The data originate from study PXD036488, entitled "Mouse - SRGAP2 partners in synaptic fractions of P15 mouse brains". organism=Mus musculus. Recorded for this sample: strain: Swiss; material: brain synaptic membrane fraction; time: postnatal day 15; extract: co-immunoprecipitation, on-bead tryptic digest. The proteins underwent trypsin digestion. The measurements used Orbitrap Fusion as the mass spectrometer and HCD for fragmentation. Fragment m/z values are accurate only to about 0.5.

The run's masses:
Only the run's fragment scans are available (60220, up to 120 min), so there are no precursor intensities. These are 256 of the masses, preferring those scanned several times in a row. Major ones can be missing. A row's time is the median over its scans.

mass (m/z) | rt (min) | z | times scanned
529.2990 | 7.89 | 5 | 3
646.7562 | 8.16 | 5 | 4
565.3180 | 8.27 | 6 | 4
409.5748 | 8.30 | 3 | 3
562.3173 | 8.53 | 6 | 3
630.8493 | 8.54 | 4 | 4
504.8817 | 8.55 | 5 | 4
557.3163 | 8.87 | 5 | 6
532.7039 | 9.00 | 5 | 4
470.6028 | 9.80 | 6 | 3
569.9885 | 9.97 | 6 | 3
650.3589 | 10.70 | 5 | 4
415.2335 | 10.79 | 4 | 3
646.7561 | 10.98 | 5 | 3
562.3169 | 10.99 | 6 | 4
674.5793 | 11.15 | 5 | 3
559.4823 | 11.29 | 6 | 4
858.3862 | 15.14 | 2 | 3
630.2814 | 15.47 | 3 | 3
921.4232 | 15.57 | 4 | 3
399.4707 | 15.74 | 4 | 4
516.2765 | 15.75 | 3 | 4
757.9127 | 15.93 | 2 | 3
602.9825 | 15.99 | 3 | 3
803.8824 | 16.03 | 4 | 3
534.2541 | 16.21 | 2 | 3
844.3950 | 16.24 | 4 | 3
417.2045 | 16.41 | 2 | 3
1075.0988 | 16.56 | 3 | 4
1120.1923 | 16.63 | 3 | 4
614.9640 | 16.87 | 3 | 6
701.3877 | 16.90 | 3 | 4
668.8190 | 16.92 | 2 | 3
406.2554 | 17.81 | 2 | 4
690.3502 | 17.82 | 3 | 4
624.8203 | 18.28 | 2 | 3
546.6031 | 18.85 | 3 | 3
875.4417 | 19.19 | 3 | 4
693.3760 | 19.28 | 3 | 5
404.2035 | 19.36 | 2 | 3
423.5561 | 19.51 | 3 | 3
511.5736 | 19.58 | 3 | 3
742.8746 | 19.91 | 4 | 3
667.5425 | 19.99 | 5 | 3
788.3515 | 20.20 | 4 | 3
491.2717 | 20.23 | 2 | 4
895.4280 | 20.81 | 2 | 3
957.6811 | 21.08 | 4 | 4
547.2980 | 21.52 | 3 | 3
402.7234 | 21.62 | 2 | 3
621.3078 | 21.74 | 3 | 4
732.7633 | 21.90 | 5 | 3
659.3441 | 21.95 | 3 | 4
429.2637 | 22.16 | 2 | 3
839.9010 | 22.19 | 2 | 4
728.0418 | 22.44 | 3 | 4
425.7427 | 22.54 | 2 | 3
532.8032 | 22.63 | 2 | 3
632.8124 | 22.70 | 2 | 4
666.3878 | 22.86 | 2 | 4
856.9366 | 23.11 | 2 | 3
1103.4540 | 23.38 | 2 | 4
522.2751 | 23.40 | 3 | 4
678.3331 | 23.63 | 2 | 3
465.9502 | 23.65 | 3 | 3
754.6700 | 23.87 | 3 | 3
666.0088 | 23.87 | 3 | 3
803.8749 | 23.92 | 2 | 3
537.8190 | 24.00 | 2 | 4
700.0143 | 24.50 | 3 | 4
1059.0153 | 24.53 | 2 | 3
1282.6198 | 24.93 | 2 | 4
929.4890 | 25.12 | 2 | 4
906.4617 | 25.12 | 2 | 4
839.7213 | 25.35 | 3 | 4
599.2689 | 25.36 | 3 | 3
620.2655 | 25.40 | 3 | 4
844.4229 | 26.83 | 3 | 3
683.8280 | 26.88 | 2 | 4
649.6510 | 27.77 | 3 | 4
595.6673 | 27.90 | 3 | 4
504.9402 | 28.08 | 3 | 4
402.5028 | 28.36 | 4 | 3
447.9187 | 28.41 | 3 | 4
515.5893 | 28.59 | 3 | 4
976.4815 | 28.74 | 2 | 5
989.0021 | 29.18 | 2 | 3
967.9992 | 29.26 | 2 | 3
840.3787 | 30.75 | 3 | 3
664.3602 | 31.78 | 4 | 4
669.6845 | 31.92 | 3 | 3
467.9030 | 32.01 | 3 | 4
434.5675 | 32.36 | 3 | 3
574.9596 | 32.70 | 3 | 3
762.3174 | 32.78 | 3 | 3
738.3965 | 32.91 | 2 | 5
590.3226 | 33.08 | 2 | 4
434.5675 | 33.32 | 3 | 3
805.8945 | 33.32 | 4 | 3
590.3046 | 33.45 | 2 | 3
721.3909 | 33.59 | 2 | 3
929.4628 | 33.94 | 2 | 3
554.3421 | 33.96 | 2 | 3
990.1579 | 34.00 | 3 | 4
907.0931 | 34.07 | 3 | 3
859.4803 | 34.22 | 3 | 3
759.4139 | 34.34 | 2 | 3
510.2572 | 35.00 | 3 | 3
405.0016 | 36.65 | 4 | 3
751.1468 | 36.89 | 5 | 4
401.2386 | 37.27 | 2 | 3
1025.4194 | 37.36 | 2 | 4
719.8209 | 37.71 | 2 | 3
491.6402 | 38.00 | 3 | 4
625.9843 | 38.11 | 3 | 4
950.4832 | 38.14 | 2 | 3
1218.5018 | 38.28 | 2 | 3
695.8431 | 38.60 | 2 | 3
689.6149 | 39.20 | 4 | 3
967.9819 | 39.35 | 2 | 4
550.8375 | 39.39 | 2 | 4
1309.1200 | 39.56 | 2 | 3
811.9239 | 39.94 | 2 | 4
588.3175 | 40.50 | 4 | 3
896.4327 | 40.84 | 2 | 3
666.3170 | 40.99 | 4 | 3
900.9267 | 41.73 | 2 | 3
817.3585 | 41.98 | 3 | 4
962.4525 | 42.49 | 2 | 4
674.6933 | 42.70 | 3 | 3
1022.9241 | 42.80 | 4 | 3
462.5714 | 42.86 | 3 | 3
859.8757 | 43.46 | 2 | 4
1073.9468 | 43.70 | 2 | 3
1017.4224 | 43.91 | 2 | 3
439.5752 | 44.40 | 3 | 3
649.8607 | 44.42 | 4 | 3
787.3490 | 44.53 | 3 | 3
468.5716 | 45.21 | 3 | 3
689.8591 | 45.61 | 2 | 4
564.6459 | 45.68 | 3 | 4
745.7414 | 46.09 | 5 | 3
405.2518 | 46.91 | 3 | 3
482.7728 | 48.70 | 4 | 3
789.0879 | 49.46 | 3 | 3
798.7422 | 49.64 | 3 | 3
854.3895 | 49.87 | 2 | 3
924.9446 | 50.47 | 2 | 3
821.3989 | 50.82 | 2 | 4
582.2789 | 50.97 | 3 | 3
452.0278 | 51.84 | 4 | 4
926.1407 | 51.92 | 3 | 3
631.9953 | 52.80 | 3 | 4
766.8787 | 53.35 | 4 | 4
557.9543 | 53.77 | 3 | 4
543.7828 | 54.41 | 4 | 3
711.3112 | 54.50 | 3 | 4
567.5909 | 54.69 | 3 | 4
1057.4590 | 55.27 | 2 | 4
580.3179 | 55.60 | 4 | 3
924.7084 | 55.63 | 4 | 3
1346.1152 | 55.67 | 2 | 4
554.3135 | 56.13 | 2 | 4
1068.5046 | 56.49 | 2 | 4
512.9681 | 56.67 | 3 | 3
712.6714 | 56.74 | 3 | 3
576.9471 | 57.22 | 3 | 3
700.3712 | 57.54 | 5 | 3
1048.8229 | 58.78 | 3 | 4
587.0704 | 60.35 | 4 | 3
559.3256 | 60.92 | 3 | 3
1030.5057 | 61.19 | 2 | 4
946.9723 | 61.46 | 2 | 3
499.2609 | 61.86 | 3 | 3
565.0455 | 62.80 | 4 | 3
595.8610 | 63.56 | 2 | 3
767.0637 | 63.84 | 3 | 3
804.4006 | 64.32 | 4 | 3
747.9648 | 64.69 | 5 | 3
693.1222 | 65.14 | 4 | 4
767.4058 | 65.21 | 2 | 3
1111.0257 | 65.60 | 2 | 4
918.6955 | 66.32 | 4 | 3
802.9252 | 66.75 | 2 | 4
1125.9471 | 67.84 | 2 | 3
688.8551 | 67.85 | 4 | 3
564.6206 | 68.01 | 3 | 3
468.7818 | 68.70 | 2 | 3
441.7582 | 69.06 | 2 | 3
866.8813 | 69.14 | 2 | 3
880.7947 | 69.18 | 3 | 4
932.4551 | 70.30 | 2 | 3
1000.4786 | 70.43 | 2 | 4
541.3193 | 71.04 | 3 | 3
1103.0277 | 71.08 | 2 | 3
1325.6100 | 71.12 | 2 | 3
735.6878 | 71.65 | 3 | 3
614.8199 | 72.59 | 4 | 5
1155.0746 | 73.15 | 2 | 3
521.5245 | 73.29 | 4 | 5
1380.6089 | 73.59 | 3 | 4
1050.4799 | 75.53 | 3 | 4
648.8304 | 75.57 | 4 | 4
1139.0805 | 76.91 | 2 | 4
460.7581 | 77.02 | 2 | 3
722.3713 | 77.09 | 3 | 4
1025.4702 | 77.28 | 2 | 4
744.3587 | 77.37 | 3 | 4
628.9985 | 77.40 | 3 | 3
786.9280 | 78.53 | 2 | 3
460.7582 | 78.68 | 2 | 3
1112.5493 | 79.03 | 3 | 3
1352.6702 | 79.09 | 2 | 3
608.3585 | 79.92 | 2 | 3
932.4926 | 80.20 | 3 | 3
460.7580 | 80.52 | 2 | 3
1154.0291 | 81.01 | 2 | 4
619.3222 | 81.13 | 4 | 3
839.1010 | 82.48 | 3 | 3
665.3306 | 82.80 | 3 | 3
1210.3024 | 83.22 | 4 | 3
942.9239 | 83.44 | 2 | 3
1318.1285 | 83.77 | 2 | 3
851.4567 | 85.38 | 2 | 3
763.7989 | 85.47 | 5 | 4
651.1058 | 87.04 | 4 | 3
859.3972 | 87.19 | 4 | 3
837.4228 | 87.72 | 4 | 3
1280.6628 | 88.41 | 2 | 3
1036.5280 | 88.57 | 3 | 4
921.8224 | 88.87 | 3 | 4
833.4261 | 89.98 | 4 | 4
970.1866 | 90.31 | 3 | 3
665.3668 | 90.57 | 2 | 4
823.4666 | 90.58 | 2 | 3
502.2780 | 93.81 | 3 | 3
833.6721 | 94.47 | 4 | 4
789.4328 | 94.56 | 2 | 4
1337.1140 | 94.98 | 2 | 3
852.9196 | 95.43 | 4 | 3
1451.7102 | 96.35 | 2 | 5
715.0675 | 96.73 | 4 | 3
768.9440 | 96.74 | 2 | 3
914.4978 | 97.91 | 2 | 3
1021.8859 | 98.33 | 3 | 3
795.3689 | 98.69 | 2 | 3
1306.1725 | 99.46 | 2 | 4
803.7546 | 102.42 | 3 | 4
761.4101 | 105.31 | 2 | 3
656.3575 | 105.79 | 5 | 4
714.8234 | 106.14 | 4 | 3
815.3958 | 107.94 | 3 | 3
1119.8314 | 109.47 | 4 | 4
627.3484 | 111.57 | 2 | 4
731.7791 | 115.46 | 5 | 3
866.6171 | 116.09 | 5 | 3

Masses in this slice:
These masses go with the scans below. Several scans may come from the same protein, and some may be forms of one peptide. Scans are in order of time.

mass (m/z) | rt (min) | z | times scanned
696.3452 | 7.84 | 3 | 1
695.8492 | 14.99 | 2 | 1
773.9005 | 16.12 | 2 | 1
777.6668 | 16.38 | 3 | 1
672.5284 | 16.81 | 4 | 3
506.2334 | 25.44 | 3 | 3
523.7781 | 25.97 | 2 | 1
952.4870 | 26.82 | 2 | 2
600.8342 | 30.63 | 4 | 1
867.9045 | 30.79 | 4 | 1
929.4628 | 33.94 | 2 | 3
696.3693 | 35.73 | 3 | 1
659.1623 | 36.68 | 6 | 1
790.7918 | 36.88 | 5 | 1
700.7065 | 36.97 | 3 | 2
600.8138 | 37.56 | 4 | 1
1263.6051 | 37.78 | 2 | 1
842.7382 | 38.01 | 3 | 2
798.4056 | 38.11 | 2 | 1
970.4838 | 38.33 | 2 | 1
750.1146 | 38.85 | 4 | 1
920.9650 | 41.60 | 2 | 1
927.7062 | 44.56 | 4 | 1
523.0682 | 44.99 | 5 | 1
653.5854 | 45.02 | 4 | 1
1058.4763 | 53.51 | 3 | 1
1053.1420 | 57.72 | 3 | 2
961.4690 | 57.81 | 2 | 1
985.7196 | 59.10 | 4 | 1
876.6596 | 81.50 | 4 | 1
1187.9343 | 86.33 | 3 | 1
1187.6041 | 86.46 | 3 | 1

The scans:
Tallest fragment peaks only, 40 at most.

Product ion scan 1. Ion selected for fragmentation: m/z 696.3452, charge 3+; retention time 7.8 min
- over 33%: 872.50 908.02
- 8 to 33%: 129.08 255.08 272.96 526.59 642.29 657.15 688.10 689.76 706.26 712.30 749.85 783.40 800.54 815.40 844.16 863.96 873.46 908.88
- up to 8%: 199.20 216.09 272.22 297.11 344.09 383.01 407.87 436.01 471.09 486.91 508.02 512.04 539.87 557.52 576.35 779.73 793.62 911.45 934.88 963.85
First choice: GSQAGSTSQRESQASLTVHR (0.99)
Source protein: Microtubule-associated tumor suppressor candidate 2 homolog (Mtus2, Q3UHD3)
Peak annotations: b3-H2O at 255.08; b3 at 272.96; b4 at 344.09; b5-H2O at 383.01; y4 at 512.04; y11(2+) at 642.29; b14(2+) at 688.10; y12(2+) at 706.26; y6 at 712.30; y13(2+) at 749.85; y7 at 783.40; y14(2+) at 800.54; y15(2+) at 844.16; y16(2+) at 872.50; y17(2+) at 908.02; y8 at 911.45

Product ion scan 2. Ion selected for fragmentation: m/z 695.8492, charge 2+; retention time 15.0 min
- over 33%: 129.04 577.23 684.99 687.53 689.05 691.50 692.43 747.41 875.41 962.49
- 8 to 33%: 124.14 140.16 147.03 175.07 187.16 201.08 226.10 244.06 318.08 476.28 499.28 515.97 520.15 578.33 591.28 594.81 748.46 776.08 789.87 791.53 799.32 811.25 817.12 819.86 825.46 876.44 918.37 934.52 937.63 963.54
First choice: ADNQSQGLTTSIR (0.99)
Source protein: Kelch-like protein 29 (Klhl29, Q80T74)
Peak annotations: y1 at 175.07; b2 at 187.16; y4 at 476.28; b5-NH3 at 499.28; y5 at 577.23; y7 at 747.41; y7+i at 748.46; y8 at 875.41; y8+i at 876.44; y9 at 962.49; y9+i at 963.54

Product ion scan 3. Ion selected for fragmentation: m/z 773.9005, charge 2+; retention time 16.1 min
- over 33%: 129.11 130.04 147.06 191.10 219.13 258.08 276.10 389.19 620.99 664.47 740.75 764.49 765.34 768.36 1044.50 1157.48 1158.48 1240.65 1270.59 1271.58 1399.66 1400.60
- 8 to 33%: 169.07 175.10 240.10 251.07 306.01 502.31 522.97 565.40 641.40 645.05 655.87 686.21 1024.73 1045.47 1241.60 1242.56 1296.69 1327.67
First choice: SMSPVERQELLEK at M+1 (0.99)
Source protein: Microtubule-associated tumor suppressor candidate 2 homolog (Mtus2, Q3UHD3)
Peak annotations: y1-H2O at 129.11; y1 at 147.06; a2 at 191.10; b2 at 219.13; y2-H2O at 258.08; y2 at 276.10; b3 at 306.01; y3 at 389.19; y4 at 502.31; y8(2+) or b9(2+) at 522.97; y10(2+) at 620.99; y11(2+) at 664.47; precursor-H2O(2+) at 764.49; precursor-NH3(2+) at 765.34; y8 at 1044.50; y8+i at 1045.47; b10 at 1157.48; y10 at 1240.65; y10+i at 1241.60; a11 at 1242.56; b11 at 1270.59; b11+i at 1271.58; y11 at 1327.67; b12 at 1399.66

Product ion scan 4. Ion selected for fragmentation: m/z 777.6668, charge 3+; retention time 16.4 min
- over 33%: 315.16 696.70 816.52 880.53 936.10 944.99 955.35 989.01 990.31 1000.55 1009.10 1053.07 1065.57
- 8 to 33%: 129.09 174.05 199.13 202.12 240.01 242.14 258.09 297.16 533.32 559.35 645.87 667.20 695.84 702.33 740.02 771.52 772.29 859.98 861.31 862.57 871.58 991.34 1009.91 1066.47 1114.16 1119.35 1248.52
First choice: (pyro)-QVTRDYDEEEQGYDSEKEK (0.90)
Source protein: Serine and arginine-rich splicing factor 11 (Srsf11, E9Q6E5)
Peak annotations: y1-H2O at 129.09; y2-H2O at 258.09; y4 at 533.32; b7 at 861.31; y8 at 955.35; b8 at 990.31; b8+i at 991.34; b9 at 1119.35; b10 at 1248.52

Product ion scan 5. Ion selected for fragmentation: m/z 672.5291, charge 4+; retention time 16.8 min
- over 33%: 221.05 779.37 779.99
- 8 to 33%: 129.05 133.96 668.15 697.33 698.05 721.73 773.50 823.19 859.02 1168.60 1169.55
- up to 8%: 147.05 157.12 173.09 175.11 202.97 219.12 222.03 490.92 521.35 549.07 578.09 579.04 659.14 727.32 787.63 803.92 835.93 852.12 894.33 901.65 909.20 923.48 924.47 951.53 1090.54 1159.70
First choice: GVGDLRESKVNGDDHHEEDMDMSD (0.99)
Source protein: Serine and arginine-rich splicing factor 11 (Srsf11, E9Q6E5)
Peak annotations: a2 at 129.05; y1 at 133.96; b2 at 157.12; y2-H2O at 202.97; y2 at 221.05; precursor-H2O(4+) at 668.15; y18(3+) or b19(3+) at 697.33; b14(2+) at 721.73; b7 at 727.32; b21-H2O(3+) at 773.50; b21(3+) at 779.37; b22(3+) at 823.19; b16(2+) at 859.02; b17(2+) at 923.48; b9-H2O at 924.47; b21(2+) at 1168.60

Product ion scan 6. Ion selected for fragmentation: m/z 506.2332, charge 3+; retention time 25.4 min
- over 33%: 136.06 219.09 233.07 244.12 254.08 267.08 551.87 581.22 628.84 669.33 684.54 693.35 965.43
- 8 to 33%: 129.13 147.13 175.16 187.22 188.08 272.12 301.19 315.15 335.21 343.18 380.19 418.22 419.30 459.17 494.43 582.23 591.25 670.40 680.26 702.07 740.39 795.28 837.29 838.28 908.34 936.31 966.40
First choice: MEGPHGLDVYNER (0.99)
Source protein: Microtubule-associated tumor suppressor candidate 2 homolog (Mtus2, Q3UHD3)
Peak annotations: immonium Y at 136.06; y1 at 175.16; a2 at 233.07; y3 at 418.22; y9(2+) at 551.87; y4 at 581.22; y4+i at 582.23; y10-H2O(2+) or b6-H2O at 591.25; y11(2+) at 628.84; y5 at 680.26; y12(2+) at 693.35; y6 at 795.28; b8 at 837.29; b8+i at 838.28; y7 at 908.34; b9 at 936.31; y8 at 965.43; y8+i at 966.40

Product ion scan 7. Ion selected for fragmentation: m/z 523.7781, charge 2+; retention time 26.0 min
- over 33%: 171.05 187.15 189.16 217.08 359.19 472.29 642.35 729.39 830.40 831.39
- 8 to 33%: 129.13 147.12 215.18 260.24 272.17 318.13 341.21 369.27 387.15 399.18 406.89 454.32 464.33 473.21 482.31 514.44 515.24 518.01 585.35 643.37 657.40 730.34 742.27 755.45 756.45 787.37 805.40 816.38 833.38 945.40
First choice: TDTSGLLSPR (0.99)
Source protein: Microtubule-associated tumor suppressor candidate 2 homolog (Mtus2, Q3UHD3)
Peak annotations: a2 at 189.16; b2 at 217.08; y2 at 272.17; b3 at 318.13; y3-H2O at 341.21; y3 at 359.19; b4-H2O at 387.15; y8-H2O(2+) at 406.89; y4-H2O at 454.32; y4 at 472.29; y4+i at 473.21; y5 at 585.35; y6 at 642.35; y6+i at 643.37; y7 at 729.39; y7+i at 730.34; y8 at 830.40; y8+i at 831.39; y9 at 945.40

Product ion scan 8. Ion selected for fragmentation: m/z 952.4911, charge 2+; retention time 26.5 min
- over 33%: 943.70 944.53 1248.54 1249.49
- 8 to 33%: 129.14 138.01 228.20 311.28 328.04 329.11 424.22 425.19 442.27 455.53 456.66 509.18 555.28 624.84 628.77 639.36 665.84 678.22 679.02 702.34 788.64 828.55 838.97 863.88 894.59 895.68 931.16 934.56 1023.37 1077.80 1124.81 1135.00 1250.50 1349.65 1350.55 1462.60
First choice: NLTLLTPKETDSSSNQR (0.99)
Source protein: Storkhead-box protein 2 (Stox2, Q499E5)
Peak annotations: b2 at 228.20; b3-H2O at 311.28; b3 at 329.11; b4-H2O at 424.22; b4 at 442.27; b5 at 555.28; y11(2+) at 624.84; b6-NH3 at 639.36; y6 at 678.22; y6+i at 679.02; y14(2+) at 788.64; y15(2+) at 838.97; y8 at 894.59; precursor-H2O(2+) at 943.70; y9 at 1023.37; y11 at 1248.54; y11+i at 1249.49; y12 at 1349.65; y12+i at 1350.55; y13 at 1462.60

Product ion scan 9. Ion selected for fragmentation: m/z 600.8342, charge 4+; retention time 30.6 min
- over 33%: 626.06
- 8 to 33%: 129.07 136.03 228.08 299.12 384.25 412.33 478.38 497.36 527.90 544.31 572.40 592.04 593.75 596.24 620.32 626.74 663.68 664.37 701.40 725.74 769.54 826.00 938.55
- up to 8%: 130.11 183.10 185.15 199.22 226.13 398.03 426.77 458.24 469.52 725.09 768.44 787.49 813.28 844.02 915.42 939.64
First choice: GGLALLPKDEQSHVGAAPALRGSR (0.99)
Source protein: Capping protein inhibiting regulator of actin like (Cracdl, E9Q3M9)
Peak annotations: b3 at 228.08; b4 at 299.12; a5 at 384.25; y12(3+) at 398.03; b5 at 412.33; y4-NH3 at 458.24; y10(2+) at 478.38; y11(2+) at 527.90; y17(3+) at 593.75; y12(2+) or b12-H2O(2+) at 596.24; y18(3+) at 626.06; y19(3+) at 663.68; y20(3+) at 701.40; y21(3+) at 725.09; y15(2+) at 768.44; b16(2+) at 787.49; y16(2+) at 826.00; y18(2+) or y10-NH3 at 938.55

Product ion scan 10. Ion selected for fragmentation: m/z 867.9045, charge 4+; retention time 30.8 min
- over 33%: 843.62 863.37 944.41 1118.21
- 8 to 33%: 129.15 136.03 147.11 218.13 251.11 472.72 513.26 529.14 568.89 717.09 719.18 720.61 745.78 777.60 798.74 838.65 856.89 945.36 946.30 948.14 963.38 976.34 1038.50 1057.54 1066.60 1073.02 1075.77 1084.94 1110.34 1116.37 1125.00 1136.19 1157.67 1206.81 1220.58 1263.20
First choice: TPASHS(ph)PGKGFSPGEGTSEGNSVYLPKPSTSEAK (0.40); TPASHSPGKGFS(ph)PGEGTSEGNSVYLPKPSTSEAK (0.20); T(ph)PASHSPGKGFSPGEGTSEGNSVYLPKPSTSEAK (0.20); TPAS(ph)HSPGKGFSPGEGTSEGNSVYLPKPSTSEAK (0.05)
The doubt is over which residue is modified.
Source protein: Microtubule-associated tumor suppressor candidate 2 homolog (Mtus2, Q3UHD3)
Peak annotations (top candidate): y1-H2O at 129.15; immonium Y at 136.03; y1 at 147.11; y2 at 218.13; b12-H3PO4(2+) at 568.89; y7 at 719.18; y22(3+) at 745.78; b17(2+) at 838.65; precursor-H3PO4(4+) at 843.62; precursor-H2O(4+) at 863.37; y9 at 944.41; y9+i at 945.36; y18(2+) at 948.14; y19(2+) at 976.34; y10 at 1057.54; b22-H2O(2+) at 1066.60; y22(2+) at 1118.21; b23(2+) at 1125.00; b24-H3PO4(2+) at 1157.67; b24(2+) at 1206.81; y11 at 1220.58; b25(2+) at 1263.20

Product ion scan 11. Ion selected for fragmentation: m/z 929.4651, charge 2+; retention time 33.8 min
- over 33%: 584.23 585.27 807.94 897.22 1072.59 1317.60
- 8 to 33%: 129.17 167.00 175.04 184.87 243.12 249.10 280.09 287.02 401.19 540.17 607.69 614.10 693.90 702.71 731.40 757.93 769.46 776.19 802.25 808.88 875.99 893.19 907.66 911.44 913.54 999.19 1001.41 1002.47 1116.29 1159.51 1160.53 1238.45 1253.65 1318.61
First choice: LEPSLGTSAAQAM(ox)PPSQR at M+1 (0.99)
Source protein: Storkhead-box protein 2 (Stox2, Q499E5)
Peak annotations: y1 at 175.04; b2 at 243.12; b5 at 540.17; y5 at 584.23; y5+i at 585.27; y6 at 731.40; y7 at 802.25; y16(2+) at 807.94; y9 at 1001.41; y10 at 1072.59; y11 at 1159.51; y11+i at 1160.53; y13 at 1317.60; y13+i at 1318.61

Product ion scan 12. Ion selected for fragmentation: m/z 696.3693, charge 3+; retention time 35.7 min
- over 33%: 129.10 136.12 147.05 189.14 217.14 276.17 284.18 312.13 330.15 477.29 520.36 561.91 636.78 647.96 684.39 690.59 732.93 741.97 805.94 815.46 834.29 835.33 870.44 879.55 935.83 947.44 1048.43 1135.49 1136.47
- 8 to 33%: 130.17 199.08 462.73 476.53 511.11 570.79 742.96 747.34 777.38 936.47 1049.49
First choice: DTLFKPLHSTLSVNSYHK (0.99)
Source protein: Storkhead-box protein 2 (Stox2, Q499E5)
Peak annotations: y1-H2O at 129.10; immonium Y at 136.12; y1 at 147.05; a2 at 189.14; b2-H2O at 199.08; b2 at 217.14; y2 at 284.18; b3-H2O at 312.13; b3 at 330.15; y12(3+) at 462.73; b4 at 477.29; b9-H2O(2+) at 511.11; b9(2+) at 520.36; b10(2+) at 570.79; y11(2+) at 636.78; b17(3+) or y5 at 647.96; precursor-H2O(3+) at 690.59; y13(2+) at 741.97; y6 at 747.34; b14(2+) at 777.38; y14(2+) at 805.94; b7 at 815.46; y7 at 834.29; y7+i at 835.33; y15(2+) at 879.55; y16(2+) at 935.83; y8 at 947.44; y9 at 1048.43; y9+i at 1049.49; y10 at 1135.49; y10+i at 1136.47

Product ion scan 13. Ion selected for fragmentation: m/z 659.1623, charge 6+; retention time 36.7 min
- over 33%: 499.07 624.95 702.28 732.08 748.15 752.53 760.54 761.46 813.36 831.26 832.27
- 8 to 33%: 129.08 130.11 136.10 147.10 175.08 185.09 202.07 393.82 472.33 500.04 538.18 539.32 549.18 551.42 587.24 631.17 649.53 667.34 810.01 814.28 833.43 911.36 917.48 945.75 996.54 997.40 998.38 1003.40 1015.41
First choice: SRDLDDELGNSNLSRPQYHSHFQKEPLHLQGFGK (0.90)
Source protein: Microtubule-associated tumor suppressor candidate 2 homolog (Mtus2, Q3UHD3)
Peak annotations: y1-H2O at 129.08; immonium Y at 136.10; y1 at 147.10; y7(2+) at 393.82; b4 at 472.33; b5 at 587.24; b6 at 702.28; b7-H2O at 813.36; b7 at 831.26; b7+i at 832.27; y16(2+) or y24(3+) at 945.75; y9 at 996.54

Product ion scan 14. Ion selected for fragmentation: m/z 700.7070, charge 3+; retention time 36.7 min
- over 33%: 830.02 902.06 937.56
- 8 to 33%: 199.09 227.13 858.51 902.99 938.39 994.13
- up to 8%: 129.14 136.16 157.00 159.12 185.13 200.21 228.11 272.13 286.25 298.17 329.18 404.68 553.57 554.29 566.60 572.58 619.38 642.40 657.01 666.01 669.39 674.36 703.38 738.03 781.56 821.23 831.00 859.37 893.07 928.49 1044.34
First choice: LLASGPSAGGSRTDTSGLLSPR (0.90)
Source protein: Microtubule-associated tumor suppressor candidate 2 homolog (Mtus2, Q3UHD3)
Peak annotations: y1-H2O at 157.00; a2 at 199.09; b2 at 227.13; y2 at 272.13; b3 at 298.17; y6 at 642.40; a8 at 669.39; y15(2+) at 738.03; y16(2+) at 781.56; y17(2+) at 830.02; y18(2+) at 858.51; y19-H2O(2+) at 893.07; y19(2+) at 902.06; y20(2+) at 937.56; y21(2+) at 994.13

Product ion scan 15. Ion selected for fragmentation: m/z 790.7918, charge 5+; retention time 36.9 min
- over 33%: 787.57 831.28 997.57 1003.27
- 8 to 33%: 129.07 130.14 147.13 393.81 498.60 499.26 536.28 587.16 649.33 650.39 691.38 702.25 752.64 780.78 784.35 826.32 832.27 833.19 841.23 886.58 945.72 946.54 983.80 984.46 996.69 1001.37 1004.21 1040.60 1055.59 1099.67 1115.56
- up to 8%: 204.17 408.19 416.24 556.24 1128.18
Same neutral mass as scan 13, in a different charge state and at about the same time. Recurring here: that scan's b5, b6, b7, y1 and y7(2+).
First choice: SRDLDDELGNSNLSRPQYHSHFQKEPLHLQGFGK (0.99)
Source protein: Microtubule-associated tumor suppressor candidate 2 homolog (Mtus2, Q3UHD3)
Peak annotations: y1-H2O at 129.07; y1 at 147.13; y2 at 204.17; y7(2+) at 393.81; y4 at 408.19; b7(2+) at 416.24; y5 at 536.28; b5 at 587.16; y6 at 649.33; y6+i at 650.39; y12(2+) at 691.38; b6 at 702.25; b7 at 831.28; b7+i at 832.27; y21(3+) at 841.23; y16(2+) or y24(3+) at 945.72; y25(3+) at 983.80; b9 at 1001.37; y26(3+) at 1003.27; y27(3+) at 1040.60; b27(3+) at 1055.59; b19(2+) at 1099.67; b10 at 1115.56

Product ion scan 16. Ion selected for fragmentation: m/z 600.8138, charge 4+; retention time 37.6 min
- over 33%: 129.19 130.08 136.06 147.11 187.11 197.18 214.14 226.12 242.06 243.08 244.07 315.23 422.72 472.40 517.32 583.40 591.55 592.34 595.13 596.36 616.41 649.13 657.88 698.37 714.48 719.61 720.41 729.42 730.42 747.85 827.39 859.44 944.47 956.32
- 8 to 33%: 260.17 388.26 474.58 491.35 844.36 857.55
First choice: QLDDKDEEINQQSQLVEKLK (0.99)
Source protein: Kinesin-1 heavy chain (Kif5b, Q61768)
Peak annotations: y1 at 147.11; a2 at 214.14; b2 at 242.06; y2 at 260.17; y3 at 388.26; b7(2+) at 422.72; y4 at 517.32; precursor-H2O(4+) at 596.36; y5 at 616.41; y11(2+) at 657.88; y12(2+) at 714.48; y6 at 729.42; b7 at 844.36; y7 at 857.55; y8 at 944.47

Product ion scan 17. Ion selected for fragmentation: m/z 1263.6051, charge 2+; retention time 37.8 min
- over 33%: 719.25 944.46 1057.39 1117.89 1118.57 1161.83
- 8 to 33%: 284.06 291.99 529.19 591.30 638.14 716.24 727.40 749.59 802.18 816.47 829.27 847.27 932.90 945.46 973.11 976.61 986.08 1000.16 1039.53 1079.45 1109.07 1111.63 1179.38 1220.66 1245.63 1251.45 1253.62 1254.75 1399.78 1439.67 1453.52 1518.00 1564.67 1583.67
First choice: GFSPGEGTSEGNSVYLPKPSTSEAK (0.90)
Source protein: Microtubule-associated tumor suppressor candidate 2 homolog (Mtus2, Q3UHD3)
Peak annotations: b3 at 291.99; y7 at 719.25; b9-H2O at 802.18; y8-H2O at 829.27; y8 at 847.27; y9 at 944.46; y9+i at 945.46; y19(2+) at 976.61; y10-H2O at 1039.53; y10 at 1057.39; y22-H2O(2+) at 1109.07; y22(2+) at 1117.89; y23(2+) at 1161.83; a13 at 1179.38; y11 at 1220.66; precursor-H2O(2+) at 1254.75; b16-H2O at 1564.67

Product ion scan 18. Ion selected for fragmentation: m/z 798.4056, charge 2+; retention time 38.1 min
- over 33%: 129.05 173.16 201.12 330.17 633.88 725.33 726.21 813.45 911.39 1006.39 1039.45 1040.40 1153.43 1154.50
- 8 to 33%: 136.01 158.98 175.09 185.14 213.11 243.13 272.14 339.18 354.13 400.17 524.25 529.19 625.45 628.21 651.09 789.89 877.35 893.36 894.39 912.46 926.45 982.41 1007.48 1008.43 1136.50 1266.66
First choice: SLELNGAGEPVEGAPR (0.99)
Source protein: Striatin-4 (Strn4, P58404)
Peak annotations: a2 at 173.16; y1 at 175.09; b2 at 201.12; y2 at 272.14; b3 at 330.17; y4 at 400.17; y5 at 529.19; y6 at 628.21; y13(2+) at 633.88; y7 at 725.33; y7+i at 726.21; y9-H2O at 893.36; y9-NH3 at 894.39; y9 at 911.39; y9+i at 912.46; y10 at 982.41; y11 at 1039.45; y11+i at 1040.40; y12-NH3 at 1136.50; y12 at 1153.43; y12+i at 1154.50; y13 at 1266.66

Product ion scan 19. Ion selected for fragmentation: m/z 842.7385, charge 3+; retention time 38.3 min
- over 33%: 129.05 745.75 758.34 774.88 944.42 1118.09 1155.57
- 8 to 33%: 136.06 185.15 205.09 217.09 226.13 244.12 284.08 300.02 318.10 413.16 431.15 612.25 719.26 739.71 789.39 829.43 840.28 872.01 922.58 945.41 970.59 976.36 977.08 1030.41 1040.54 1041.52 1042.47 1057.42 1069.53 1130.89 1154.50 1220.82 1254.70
Same neutral mass as scan 17, in a different charge state. Shared peaks include that scan's y7, y9, y10, y11, y19(2+) and y22(2+).
First choice: GFSPGEGTSEGNSVYLPKPSTSEAK (0.90)
Source protein: Microtubule-associated tumor suppressor candidate 2 homolog (Mtus2, Q3UHD3)
Peak annotations: y1-H2O at 129.05; immonium Y at 136.06; b2 at 205.09; y7 at 719.26; y22(3+) at 745.75; y23(3+) at 774.88; y15(2+) at 789.39; y8-H2O at 829.43; b17(2+) at 840.28; y9 at 944.42; y9+i at 945.41; y19(2+) at 976.36; y10-NH3 at 1040.54; y10 at 1057.42; y21(2+) at 1069.53; y22(2+) at 1118.09; y11 at 1220.82

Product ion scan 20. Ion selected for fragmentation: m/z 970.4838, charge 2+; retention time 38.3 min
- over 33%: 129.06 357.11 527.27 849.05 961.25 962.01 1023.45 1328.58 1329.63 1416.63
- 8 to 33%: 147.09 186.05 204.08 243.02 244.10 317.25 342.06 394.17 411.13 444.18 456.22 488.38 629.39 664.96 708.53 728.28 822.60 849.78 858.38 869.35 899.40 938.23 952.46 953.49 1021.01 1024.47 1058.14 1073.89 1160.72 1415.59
First choice: QNPALSPAHGGAGPTFNFR at M+1 (0.90)
Source protein: Storkhead-box protein 2 (Stox2, Q499E5)
Peak annotations: b2 at 243.02; b4-NH3 at 394.17; b4 at 411.13; y13(2+) at 664.96; y14(2+) at 708.53; y17(2+) at 849.05; b9-NH3 at 899.40; precursor-H2O(2+) at 961.25; y10 at 1023.45; y10+i at 1024.47; y13 at 1328.58; y13+i at 1329.63; y14 at 1415.59

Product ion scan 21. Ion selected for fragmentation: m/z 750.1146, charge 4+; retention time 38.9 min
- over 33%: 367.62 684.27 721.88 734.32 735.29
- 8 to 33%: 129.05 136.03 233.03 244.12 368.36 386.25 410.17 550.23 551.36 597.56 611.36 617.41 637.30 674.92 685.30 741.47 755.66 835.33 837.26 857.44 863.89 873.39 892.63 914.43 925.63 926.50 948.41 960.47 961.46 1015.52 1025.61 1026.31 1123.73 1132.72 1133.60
First choice: MEGPHGLDVYNERITHAELTPSSASASK (0.90)
Source protein: Microtubule-associated tumor suppressor candidate 2 homolog (Mtus2, Q3UHD3)
Peak annotations: y1-H2O at 129.05; immonium Y at 136.03; a2 at 233.03; y8(2+) at 367.62; y6 at 550.23; b16(3+) at 617.41; y7 at 637.30; b18(3+) at 684.27; b19(3+) at 721.88; y8 at 734.32; y8+i at 735.29; y15-H2O(2+) at 741.47; y9 at 835.33; b8 at 837.26; b16(2+) at 925.63; y10 at 948.41; b18(2+) at 1025.61; b20(2+) at 1132.72

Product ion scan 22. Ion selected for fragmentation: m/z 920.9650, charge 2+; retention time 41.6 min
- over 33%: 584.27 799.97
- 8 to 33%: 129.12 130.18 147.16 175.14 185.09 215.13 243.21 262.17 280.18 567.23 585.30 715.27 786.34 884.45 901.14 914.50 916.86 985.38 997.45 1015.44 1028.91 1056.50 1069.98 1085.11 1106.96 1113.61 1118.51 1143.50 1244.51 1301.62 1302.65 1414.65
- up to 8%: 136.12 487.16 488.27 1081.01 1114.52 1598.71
First choice: LEPSLGTSAAQAMPPSQR (0.99)
Source protein: Storkhead-box protein 2 (Stox2, Q499E5)
Peak annotations: y1 at 175.14; a2 at 215.13; b2 at 243.21; y4 at 487.16; y5-NH3 at 567.23; y5 at 584.27; y5+i at 585.30; y6 at 715.27; y7 at 786.34; y16(2+) at 799.97; y8 at 914.50; y9 at 985.38; y10 at 1056.50; y11 at 1143.50; y12 at 1244.51; y13 at 1301.62; y13+i at 1302.65; y14 at 1414.65; y16 at 1598.71

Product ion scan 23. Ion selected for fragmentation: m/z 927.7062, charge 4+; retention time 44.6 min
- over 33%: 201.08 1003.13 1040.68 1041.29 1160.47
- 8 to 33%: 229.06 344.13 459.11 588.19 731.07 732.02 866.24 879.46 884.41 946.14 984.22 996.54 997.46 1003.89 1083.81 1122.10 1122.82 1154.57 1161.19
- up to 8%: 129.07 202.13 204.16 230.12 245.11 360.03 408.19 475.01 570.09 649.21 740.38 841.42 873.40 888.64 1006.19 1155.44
First choice: DLDDELGNSNLSRPQYHSHFQKEPLHLQGFGK at M+1 (0.85)
Source protein: Microtubule-associated tumor suppressor candidate 2 homolog (Mtus2, Q3UHD3)
Peak annotations: y1-H2O at 129.07; a2 at 201.08; y2 at 204.16; b2 at 229.06; b3 at 344.13; y4 at 408.19; b4 at 459.11; b5-H2O at 570.09; b5 at 588.19; y6 at 649.21; b7-H2O at 740.38; y21(3+) at 841.42; y25(3+) at 984.22; y9 at 996.54; y26(3+) at 1003.13; y27(3+) at 1040.68; y28(3+) at 1083.81; y29(3+) at 1122.10; b20-H2O(2+) or y30-H2O(3+) at 1154.57; y30(3+) at 1160.47

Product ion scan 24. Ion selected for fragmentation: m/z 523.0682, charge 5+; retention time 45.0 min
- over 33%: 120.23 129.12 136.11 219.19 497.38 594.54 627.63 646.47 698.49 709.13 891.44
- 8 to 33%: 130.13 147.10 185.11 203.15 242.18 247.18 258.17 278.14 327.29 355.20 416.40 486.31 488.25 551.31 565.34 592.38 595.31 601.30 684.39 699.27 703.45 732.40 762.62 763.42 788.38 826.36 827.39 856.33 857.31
First choice: VFPSGLMVSGIKPPAHHFSQMSEK (0.99)
Source protein: Microtubule-associated tumor suppressor candidate 2 homolog (Mtus2, Q3UHD3)
Peak annotations: immonium F at 120.23; y1-H2O at 129.12; y1 at 147.10; a2 at 219.19; b2 at 247.18; y2-H2O at 258.17; y6(2+) at 355.20; b8(2+) at 416.40; b5 at 488.25; y8(2+) at 497.38; y15(3+) at 565.34; y16(3+) at 594.54; b6 at 601.30; y17(3+) at 627.63; y12(2+) at 698.49; y6 or y19(3+) at 709.13; b7 or b15-H2O(2+) at 732.40; y13(2+) at 762.62; y7 at 856.33; y7+i at 857.31; y16(2+) at 891.44

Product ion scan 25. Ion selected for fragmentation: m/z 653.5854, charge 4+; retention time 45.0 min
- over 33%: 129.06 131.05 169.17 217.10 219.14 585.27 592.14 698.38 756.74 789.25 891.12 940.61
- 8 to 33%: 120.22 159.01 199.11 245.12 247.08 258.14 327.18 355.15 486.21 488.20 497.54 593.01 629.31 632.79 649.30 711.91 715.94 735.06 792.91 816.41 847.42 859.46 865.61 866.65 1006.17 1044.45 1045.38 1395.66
Same neutral mass as scan 24, at another charge and at about the same time. The peaks in common include scan 24's b2, b5, y6(2+), y8(2+), y12(2+) and y16(2+).
First choice: VFPSGLMVSGIKPPAHHFSQMSEK (0.90)
Source protein: Microtubule-associated tumor suppressor candidate 2 homolog (Mtus2, Q3UHD3)
Peak annotations: immonium F at 120.22; y1-H2O at 129.06; a2 at 219.14; b2 at 247.08; y2-H2O at 258.14; y6(2+) at 355.15; b5 at 488.20; y8(2+) at 497.54; precursor-H2O(4+) at 649.30; y12(2+) at 698.38; y21(3+) at 756.74; y22(3+) at 789.25; y15(2+) at 847.42; y16(2+) at 891.12; y17(2+) at 940.61; y18(2+) at 1006.17; y12 at 1395.66

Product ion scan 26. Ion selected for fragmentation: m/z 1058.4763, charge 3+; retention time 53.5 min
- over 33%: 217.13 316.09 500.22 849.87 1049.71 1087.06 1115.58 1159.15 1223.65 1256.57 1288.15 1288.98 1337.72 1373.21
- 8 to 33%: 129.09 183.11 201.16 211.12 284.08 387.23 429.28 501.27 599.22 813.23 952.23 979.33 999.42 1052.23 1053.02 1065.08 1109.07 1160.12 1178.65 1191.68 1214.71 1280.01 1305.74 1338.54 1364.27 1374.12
First choice: SEVIAVEESGPVYDSEDELEESRGTM(ox)GSR (0.90)
Source protein: Capping protein inhibiting regulator of actin like (Cracdl, E9Q3M9)
Peak annotations: b2 at 217.13; y5(2+) at 284.08; b3 at 316.09; b4 at 429.28; b5 at 500.22; b5+i at 501.27; b6 at 599.22; y15(2+) at 849.87; y9-NH3 at 979.33; y19(2+) at 1087.06; y20(2+) at 1115.58; y21(2+) at 1159.15; y22(2+) at 1223.65; y23(2+) at 1288.15; y24(2+) at 1337.72; y25(2+) at 1373.21

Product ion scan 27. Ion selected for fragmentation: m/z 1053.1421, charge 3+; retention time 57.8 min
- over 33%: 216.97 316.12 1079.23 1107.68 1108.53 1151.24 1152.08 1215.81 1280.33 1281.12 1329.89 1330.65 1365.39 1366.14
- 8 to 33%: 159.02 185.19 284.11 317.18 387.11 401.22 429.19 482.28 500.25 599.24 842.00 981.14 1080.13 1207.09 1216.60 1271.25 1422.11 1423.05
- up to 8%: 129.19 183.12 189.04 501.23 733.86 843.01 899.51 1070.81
Relative to scan 26, the neutral mass is about 16.00 Da lighter. Recurring here: scan 26's b2, b3, b4, b5 and b6. Moved by the same mass, divided by the ion's charge: scan 26's y15(2+) to 842.00, y19(2+) to 1079.23, y20(2+) to 1107.68, y21(2+) to 1151.24, y22(2+) to 1215.81.
First choice: SEVIAVEESGPVYDSEDELEESRGTMGSR (0.90)
Source protein: Capping protein inhibiting regulator of actin like (Cracdl, E9Q3M9)
Peak annotations: a2 at 189.04; b2 at 216.97; b3 at 316.12; a4 at 401.22; b4 at 429.19; b5-H2O at 482.28; b5 at 500.25; b5+i at 501.23; b6 at 599.24; y13(2+) at 733.86; y15(2+) at 842.00; y16(2+) at 899.51; y17(2+) or y27(3+) at 981.14; y19(2+) at 1079.23; y20(2+) at 1107.68; y21(2+) at 1151.24; y22(2+) at 1215.81; y23-H2O(2+) at 1271.25; y23(2+) at 1280.33; y24(2+) at 1329.89; y25(2+) at 1365.39; y26(2+) at 1422.11

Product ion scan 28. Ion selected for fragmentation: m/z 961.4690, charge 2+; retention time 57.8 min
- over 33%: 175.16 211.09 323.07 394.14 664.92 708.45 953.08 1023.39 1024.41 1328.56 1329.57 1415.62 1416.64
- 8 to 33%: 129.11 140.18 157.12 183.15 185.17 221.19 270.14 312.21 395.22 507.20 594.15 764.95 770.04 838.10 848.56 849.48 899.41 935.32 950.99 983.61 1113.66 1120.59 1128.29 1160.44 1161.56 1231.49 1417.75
First choice: (pyro)-QNPALSPAHGGAGPTFNFR (0.99)
Source protein: Storkhead-box protein 2 (Stox2, Q499E5)
Peak annotations: y1-H2O at 157.12; y1 at 175.16; b3 at 323.07; b4 at 394.14; b4+i at 395.22; b5 at 507.20; b6 at 594.15; y13(2+) at 664.92; y14(2+) at 708.45; y15(2+) at 764.95; b9 at 899.41; y10 at 1023.39; y10+i at 1024.41; y11 at 1160.44; y12 at 1231.49; y13 at 1328.56; y13+i at 1329.57; y14 at 1415.62; y14+i at 1416.64

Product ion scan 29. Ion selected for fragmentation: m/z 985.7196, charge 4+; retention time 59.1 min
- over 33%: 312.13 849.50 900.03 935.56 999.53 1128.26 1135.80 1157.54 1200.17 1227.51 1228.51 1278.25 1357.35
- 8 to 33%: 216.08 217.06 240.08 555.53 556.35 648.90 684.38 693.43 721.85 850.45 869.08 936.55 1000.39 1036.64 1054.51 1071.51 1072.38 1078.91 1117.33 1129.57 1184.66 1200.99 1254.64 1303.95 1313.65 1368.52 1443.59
First choice: RGSS(ph)LEEMTGVSAGVEGSQQATPTLSAAPAGEAGTRLTGK (0.40); RGS(ph)SLEEMTGVSAGVEGSQQATPTLSAAPAGEAGTRLTGK (0.30); RGSSLEEMT(ph)GVSAGVEGSQQATPTLSAAPAGEAGTRLTGK (0.05)
The doubt is over which residue is modified.
Source protein: Microtubule-associated tumor suppressor candidate 2 homolog (Mtus2, Q3UHD3), if the peptide is right
Peak annotations (top candidate): b13(2+) at 693.43; b14(2+) at 721.85; y18(2+) at 849.50; y19(2+) at 900.03; y20(2+) at 935.56; y21(2+) at 999.53; y22-H2O(2+) or b9-NH3 at 1054.51; b21(2+) or b9 at 1071.51; b10 at 1128.26; b11-H3PO4 at 1129.57; y24(2+) at 1135.80; y12 at 1157.54; y25(2+) at 1200.17; b11 at 1227.51; y13 at 1228.51; y27(2+) at 1278.25; y28(2+) at 1313.65; y29(2+) at 1357.35; b13-NH3 or y15-H2O at 1368.52; b15-H3PO4 at 1443.59

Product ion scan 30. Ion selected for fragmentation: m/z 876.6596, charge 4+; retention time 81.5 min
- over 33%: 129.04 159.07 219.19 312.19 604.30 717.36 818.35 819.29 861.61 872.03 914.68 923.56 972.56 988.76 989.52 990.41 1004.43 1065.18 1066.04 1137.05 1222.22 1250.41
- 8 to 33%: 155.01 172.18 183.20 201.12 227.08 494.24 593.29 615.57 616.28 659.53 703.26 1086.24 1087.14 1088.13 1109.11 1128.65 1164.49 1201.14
First choice: GDNFIMHSNTNVIESHFPMTPEWDVSGELAK at M+1 (0.90)
Source protein: Storkhead-box protein 2 (Stox2, Q499E5)
Peak annotations: y1-H2O at 129.04; b2-H2O at 155.01; immonium W at 159.07; y2-NH3 at 201.12; y6 at 604.30; b11(2+) or y11(2+) at 616.28; y7 at 703.26; y8 at 818.35; y8+i at 819.29; precursor-H2O(4+) at 872.03; b17(2+) at 972.56; y9 at 1004.43; b20(2+) or y20(2+) at 1137.05; b22(2+) at 1250.41

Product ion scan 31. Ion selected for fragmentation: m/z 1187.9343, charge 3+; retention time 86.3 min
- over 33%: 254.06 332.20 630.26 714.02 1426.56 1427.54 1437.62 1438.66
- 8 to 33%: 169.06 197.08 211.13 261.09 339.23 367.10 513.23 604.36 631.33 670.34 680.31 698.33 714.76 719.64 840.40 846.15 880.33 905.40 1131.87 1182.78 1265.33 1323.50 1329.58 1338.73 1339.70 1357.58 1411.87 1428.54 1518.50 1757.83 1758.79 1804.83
First choice: RNPQALSQGDASLVPVGLPYAPPTCGMPLPQEEK at M+1 (0.80); RNPQALSQ(deam)GDASLVPVGLPYAPPTCGMPLPQEEK (0.10)
Deamidation and a 13C precursor both add about 1 Da.
Source protein: Microtubule-associated tumor suppressor candidate 2 homolog (Mtus2, Q3UHD3)
Peak annotations (top candidate): b2-NH3 at 254.06; b12-H2O(2+) at 604.36; y5 at 630.26; y5+i at 631.33; b6 at 680.31; y13(2+) at 714.02; b14(2+) at 719.64; y7 at 840.40; b17(2+) at 846.15; y12 at 1329.58; b13 at 1338.73; y13 at 1426.56; y13+i at 1427.54; b14 at 1437.62; b14+i at 1438.66; y16 at 1757.83; y16+i at 1758.79

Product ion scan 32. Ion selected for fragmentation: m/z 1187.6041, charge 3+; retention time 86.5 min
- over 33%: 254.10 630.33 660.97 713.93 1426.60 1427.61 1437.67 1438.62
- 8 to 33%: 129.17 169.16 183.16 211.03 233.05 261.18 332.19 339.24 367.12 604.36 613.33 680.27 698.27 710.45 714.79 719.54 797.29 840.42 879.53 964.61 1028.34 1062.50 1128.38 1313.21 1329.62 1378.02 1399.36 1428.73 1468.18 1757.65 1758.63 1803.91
First choice: RNPQALSQGDASLVPVGLPYAPPTCGMPLPQEEK (0.90)
Source protein: Microtubule-associated tumor suppressor candidate 2 homolog (Mtus2, Q3UHD3)
Peak annotations: a1 or y1-H2O at 129.17; b2-NH3 at 254.10; b12-H2O(2+) at 604.36; b12(2+) or y5-NH3 at 613.33; y5 at 630.33; b13-H2O(2+) at 660.97; b6 at 680.27; b14-H2O(2+) at 710.45; y13(2+) at 713.93; b14(2+) at 719.54; y7 at 840.42; y16(2+) at 879.53; y18(2+) at 964.61; y9 at 1028.34; y20(2+) at 1062.50; y12 at 1329.62; y13 at 1426.60; y13+i at 1427.61; b14 at 1437.67; b14+i at 1438.62; y16 at 1757.65; y16+i at 1758.63; b18 at 1803.91

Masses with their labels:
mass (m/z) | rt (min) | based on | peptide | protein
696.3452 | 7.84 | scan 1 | GSQAGSTSQRESQASLTVHR | Mtus2
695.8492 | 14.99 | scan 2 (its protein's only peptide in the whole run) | ADNQSQGLTTSIR | Klhl29 (rests on one peptide)
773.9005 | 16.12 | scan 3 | SMSPVERQELLEK at M+1 | Mtus2
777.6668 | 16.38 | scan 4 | (pyro)-QVTRDYDEEEQGYDSEKEK | Srsf11
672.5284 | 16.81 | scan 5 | GVGDLRESKVNGDDHHEEDMDMSD | Srsf11
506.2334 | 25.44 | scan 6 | MEGPHGLDVYNER | Mtus2
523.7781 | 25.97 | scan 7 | TDTSGLLSPR | Mtus2
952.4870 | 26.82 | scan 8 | NLTLLTPKETDSSSNQR | Stox2
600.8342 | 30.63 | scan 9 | GGLALLPKDEQSHVGAAPALRGSR | Cracdl
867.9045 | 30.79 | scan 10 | TPASHS(ph)PGKGFSPGEGTSEGNSVYLPKPSTSEAK (site uncertain) | Mtus2
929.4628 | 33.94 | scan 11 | LEPSLGTSAAQAM(ox)PPSQR at M+1 | Stox2
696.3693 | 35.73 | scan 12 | DTLFKPLHSTLSVNSYHK | Stox2
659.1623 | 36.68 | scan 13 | SRDLDDELGNSNLSRPQYHSHFQKEPLHLQGFGK | Mtus2
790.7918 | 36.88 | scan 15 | SRDLDDELGNSNLSRPQYHSHFQKEPLHLQGFGK | Mtus2
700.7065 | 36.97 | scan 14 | LLASGPSAGGSRTDTSGLLSPR | Mtus2
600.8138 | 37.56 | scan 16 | QLDDKDEEINQQSQLVEKLK | Kif5b
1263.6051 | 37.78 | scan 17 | GFSPGEGTSEGNSVYLPKPSTSEAK | Mtus2
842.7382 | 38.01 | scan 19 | GFSPGEGTSEGNSVYLPKPSTSEAK | Mtus2
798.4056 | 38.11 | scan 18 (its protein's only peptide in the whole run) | SLELNGAGEPVEGAPR | Strn4 (rests on one peptide)
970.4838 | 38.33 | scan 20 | QNPALSPAHGGAGPTFNFR at M+1 | Stox2
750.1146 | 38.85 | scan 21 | MEGPHGLDVYNERITHAELTPSSASASK | Mtus2
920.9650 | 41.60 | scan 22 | LEPSLGTSAAQAMPPSQR | Stox2
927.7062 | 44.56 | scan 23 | DLDDELGNSNLSRPQYHSHFQKEPLHLQGFGK at M+1 | Mtus2
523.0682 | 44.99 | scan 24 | VFPSGLMVSGIKPPAHHFSQMSEK | Mtus2
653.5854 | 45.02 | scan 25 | VFPSGLMVSGIKPPAHHFSQMSEK | Mtus2
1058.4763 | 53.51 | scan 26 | SEVIAVEESGPVYDSEDELEESRGTM(ox)GSR | Cracdl
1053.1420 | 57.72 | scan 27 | SEVIAVEESGPVYDSEDELEESRGTMGSR | Cracdl
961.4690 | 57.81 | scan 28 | (pyro)-QNPALSPAHGGAGPTFNFR | Stox2
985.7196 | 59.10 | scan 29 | RGSS(ph)LEEMTGVSAGVEGSQQATPTLSAAPAGEAGTRLTGK (only a guess) | Mtus2, if the peptide is right
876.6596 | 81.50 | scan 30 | GDNFIMHSNTNVIESHFPMTPEWDVSGELAK at M+1 | Stox2
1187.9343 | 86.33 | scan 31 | RNPQALSQGDASLVPVGLPYAPPTCGMPLPQEEK at M+1 (uncertain) | Mtus2
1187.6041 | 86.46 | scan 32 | RNPQALSQGDASLVPVGLPYAPPTCGMPLPQEEK | Mtus2

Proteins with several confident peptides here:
- Scans 1, 3, 6, 7, 10, 13, 14, 15, 17, 19, 21, 23, 24, 25, 31 and 32: 12 peptides of Microtubule-associated tumor suppressor candidate 2 homolog (Mtus2, Q3UHD3). These scans cover residues 53-106, 212-245, 254-281, 330-342, 457-478, 635-668 and 693-716 of its 1353 residues. Scan 29 may belong here too.
- Scans 4 and 5: 2 peptides of Serine and arginine-rich splicing factor 11 (Srsf11, E9Q6E5). These scans cover residues 448-466 and 488-511 of its 511 residues.
- Scans 8, 11, 12, 20, 22, 28 and 30: 5 peptides of Storkhead-box protein 2 (Stox2, Q499E5). These scans cover residues 418-448, 701-718, 742-759, 821-837 and 881-899 of its 926 residues.
- Scans 9, 26 and 27: 2 peptides of Capping protein inhibiting regulator of actin like (Cracdl, E9Q3M9). These scans cover residues 61-89 and 926-949 of its 1175 residues.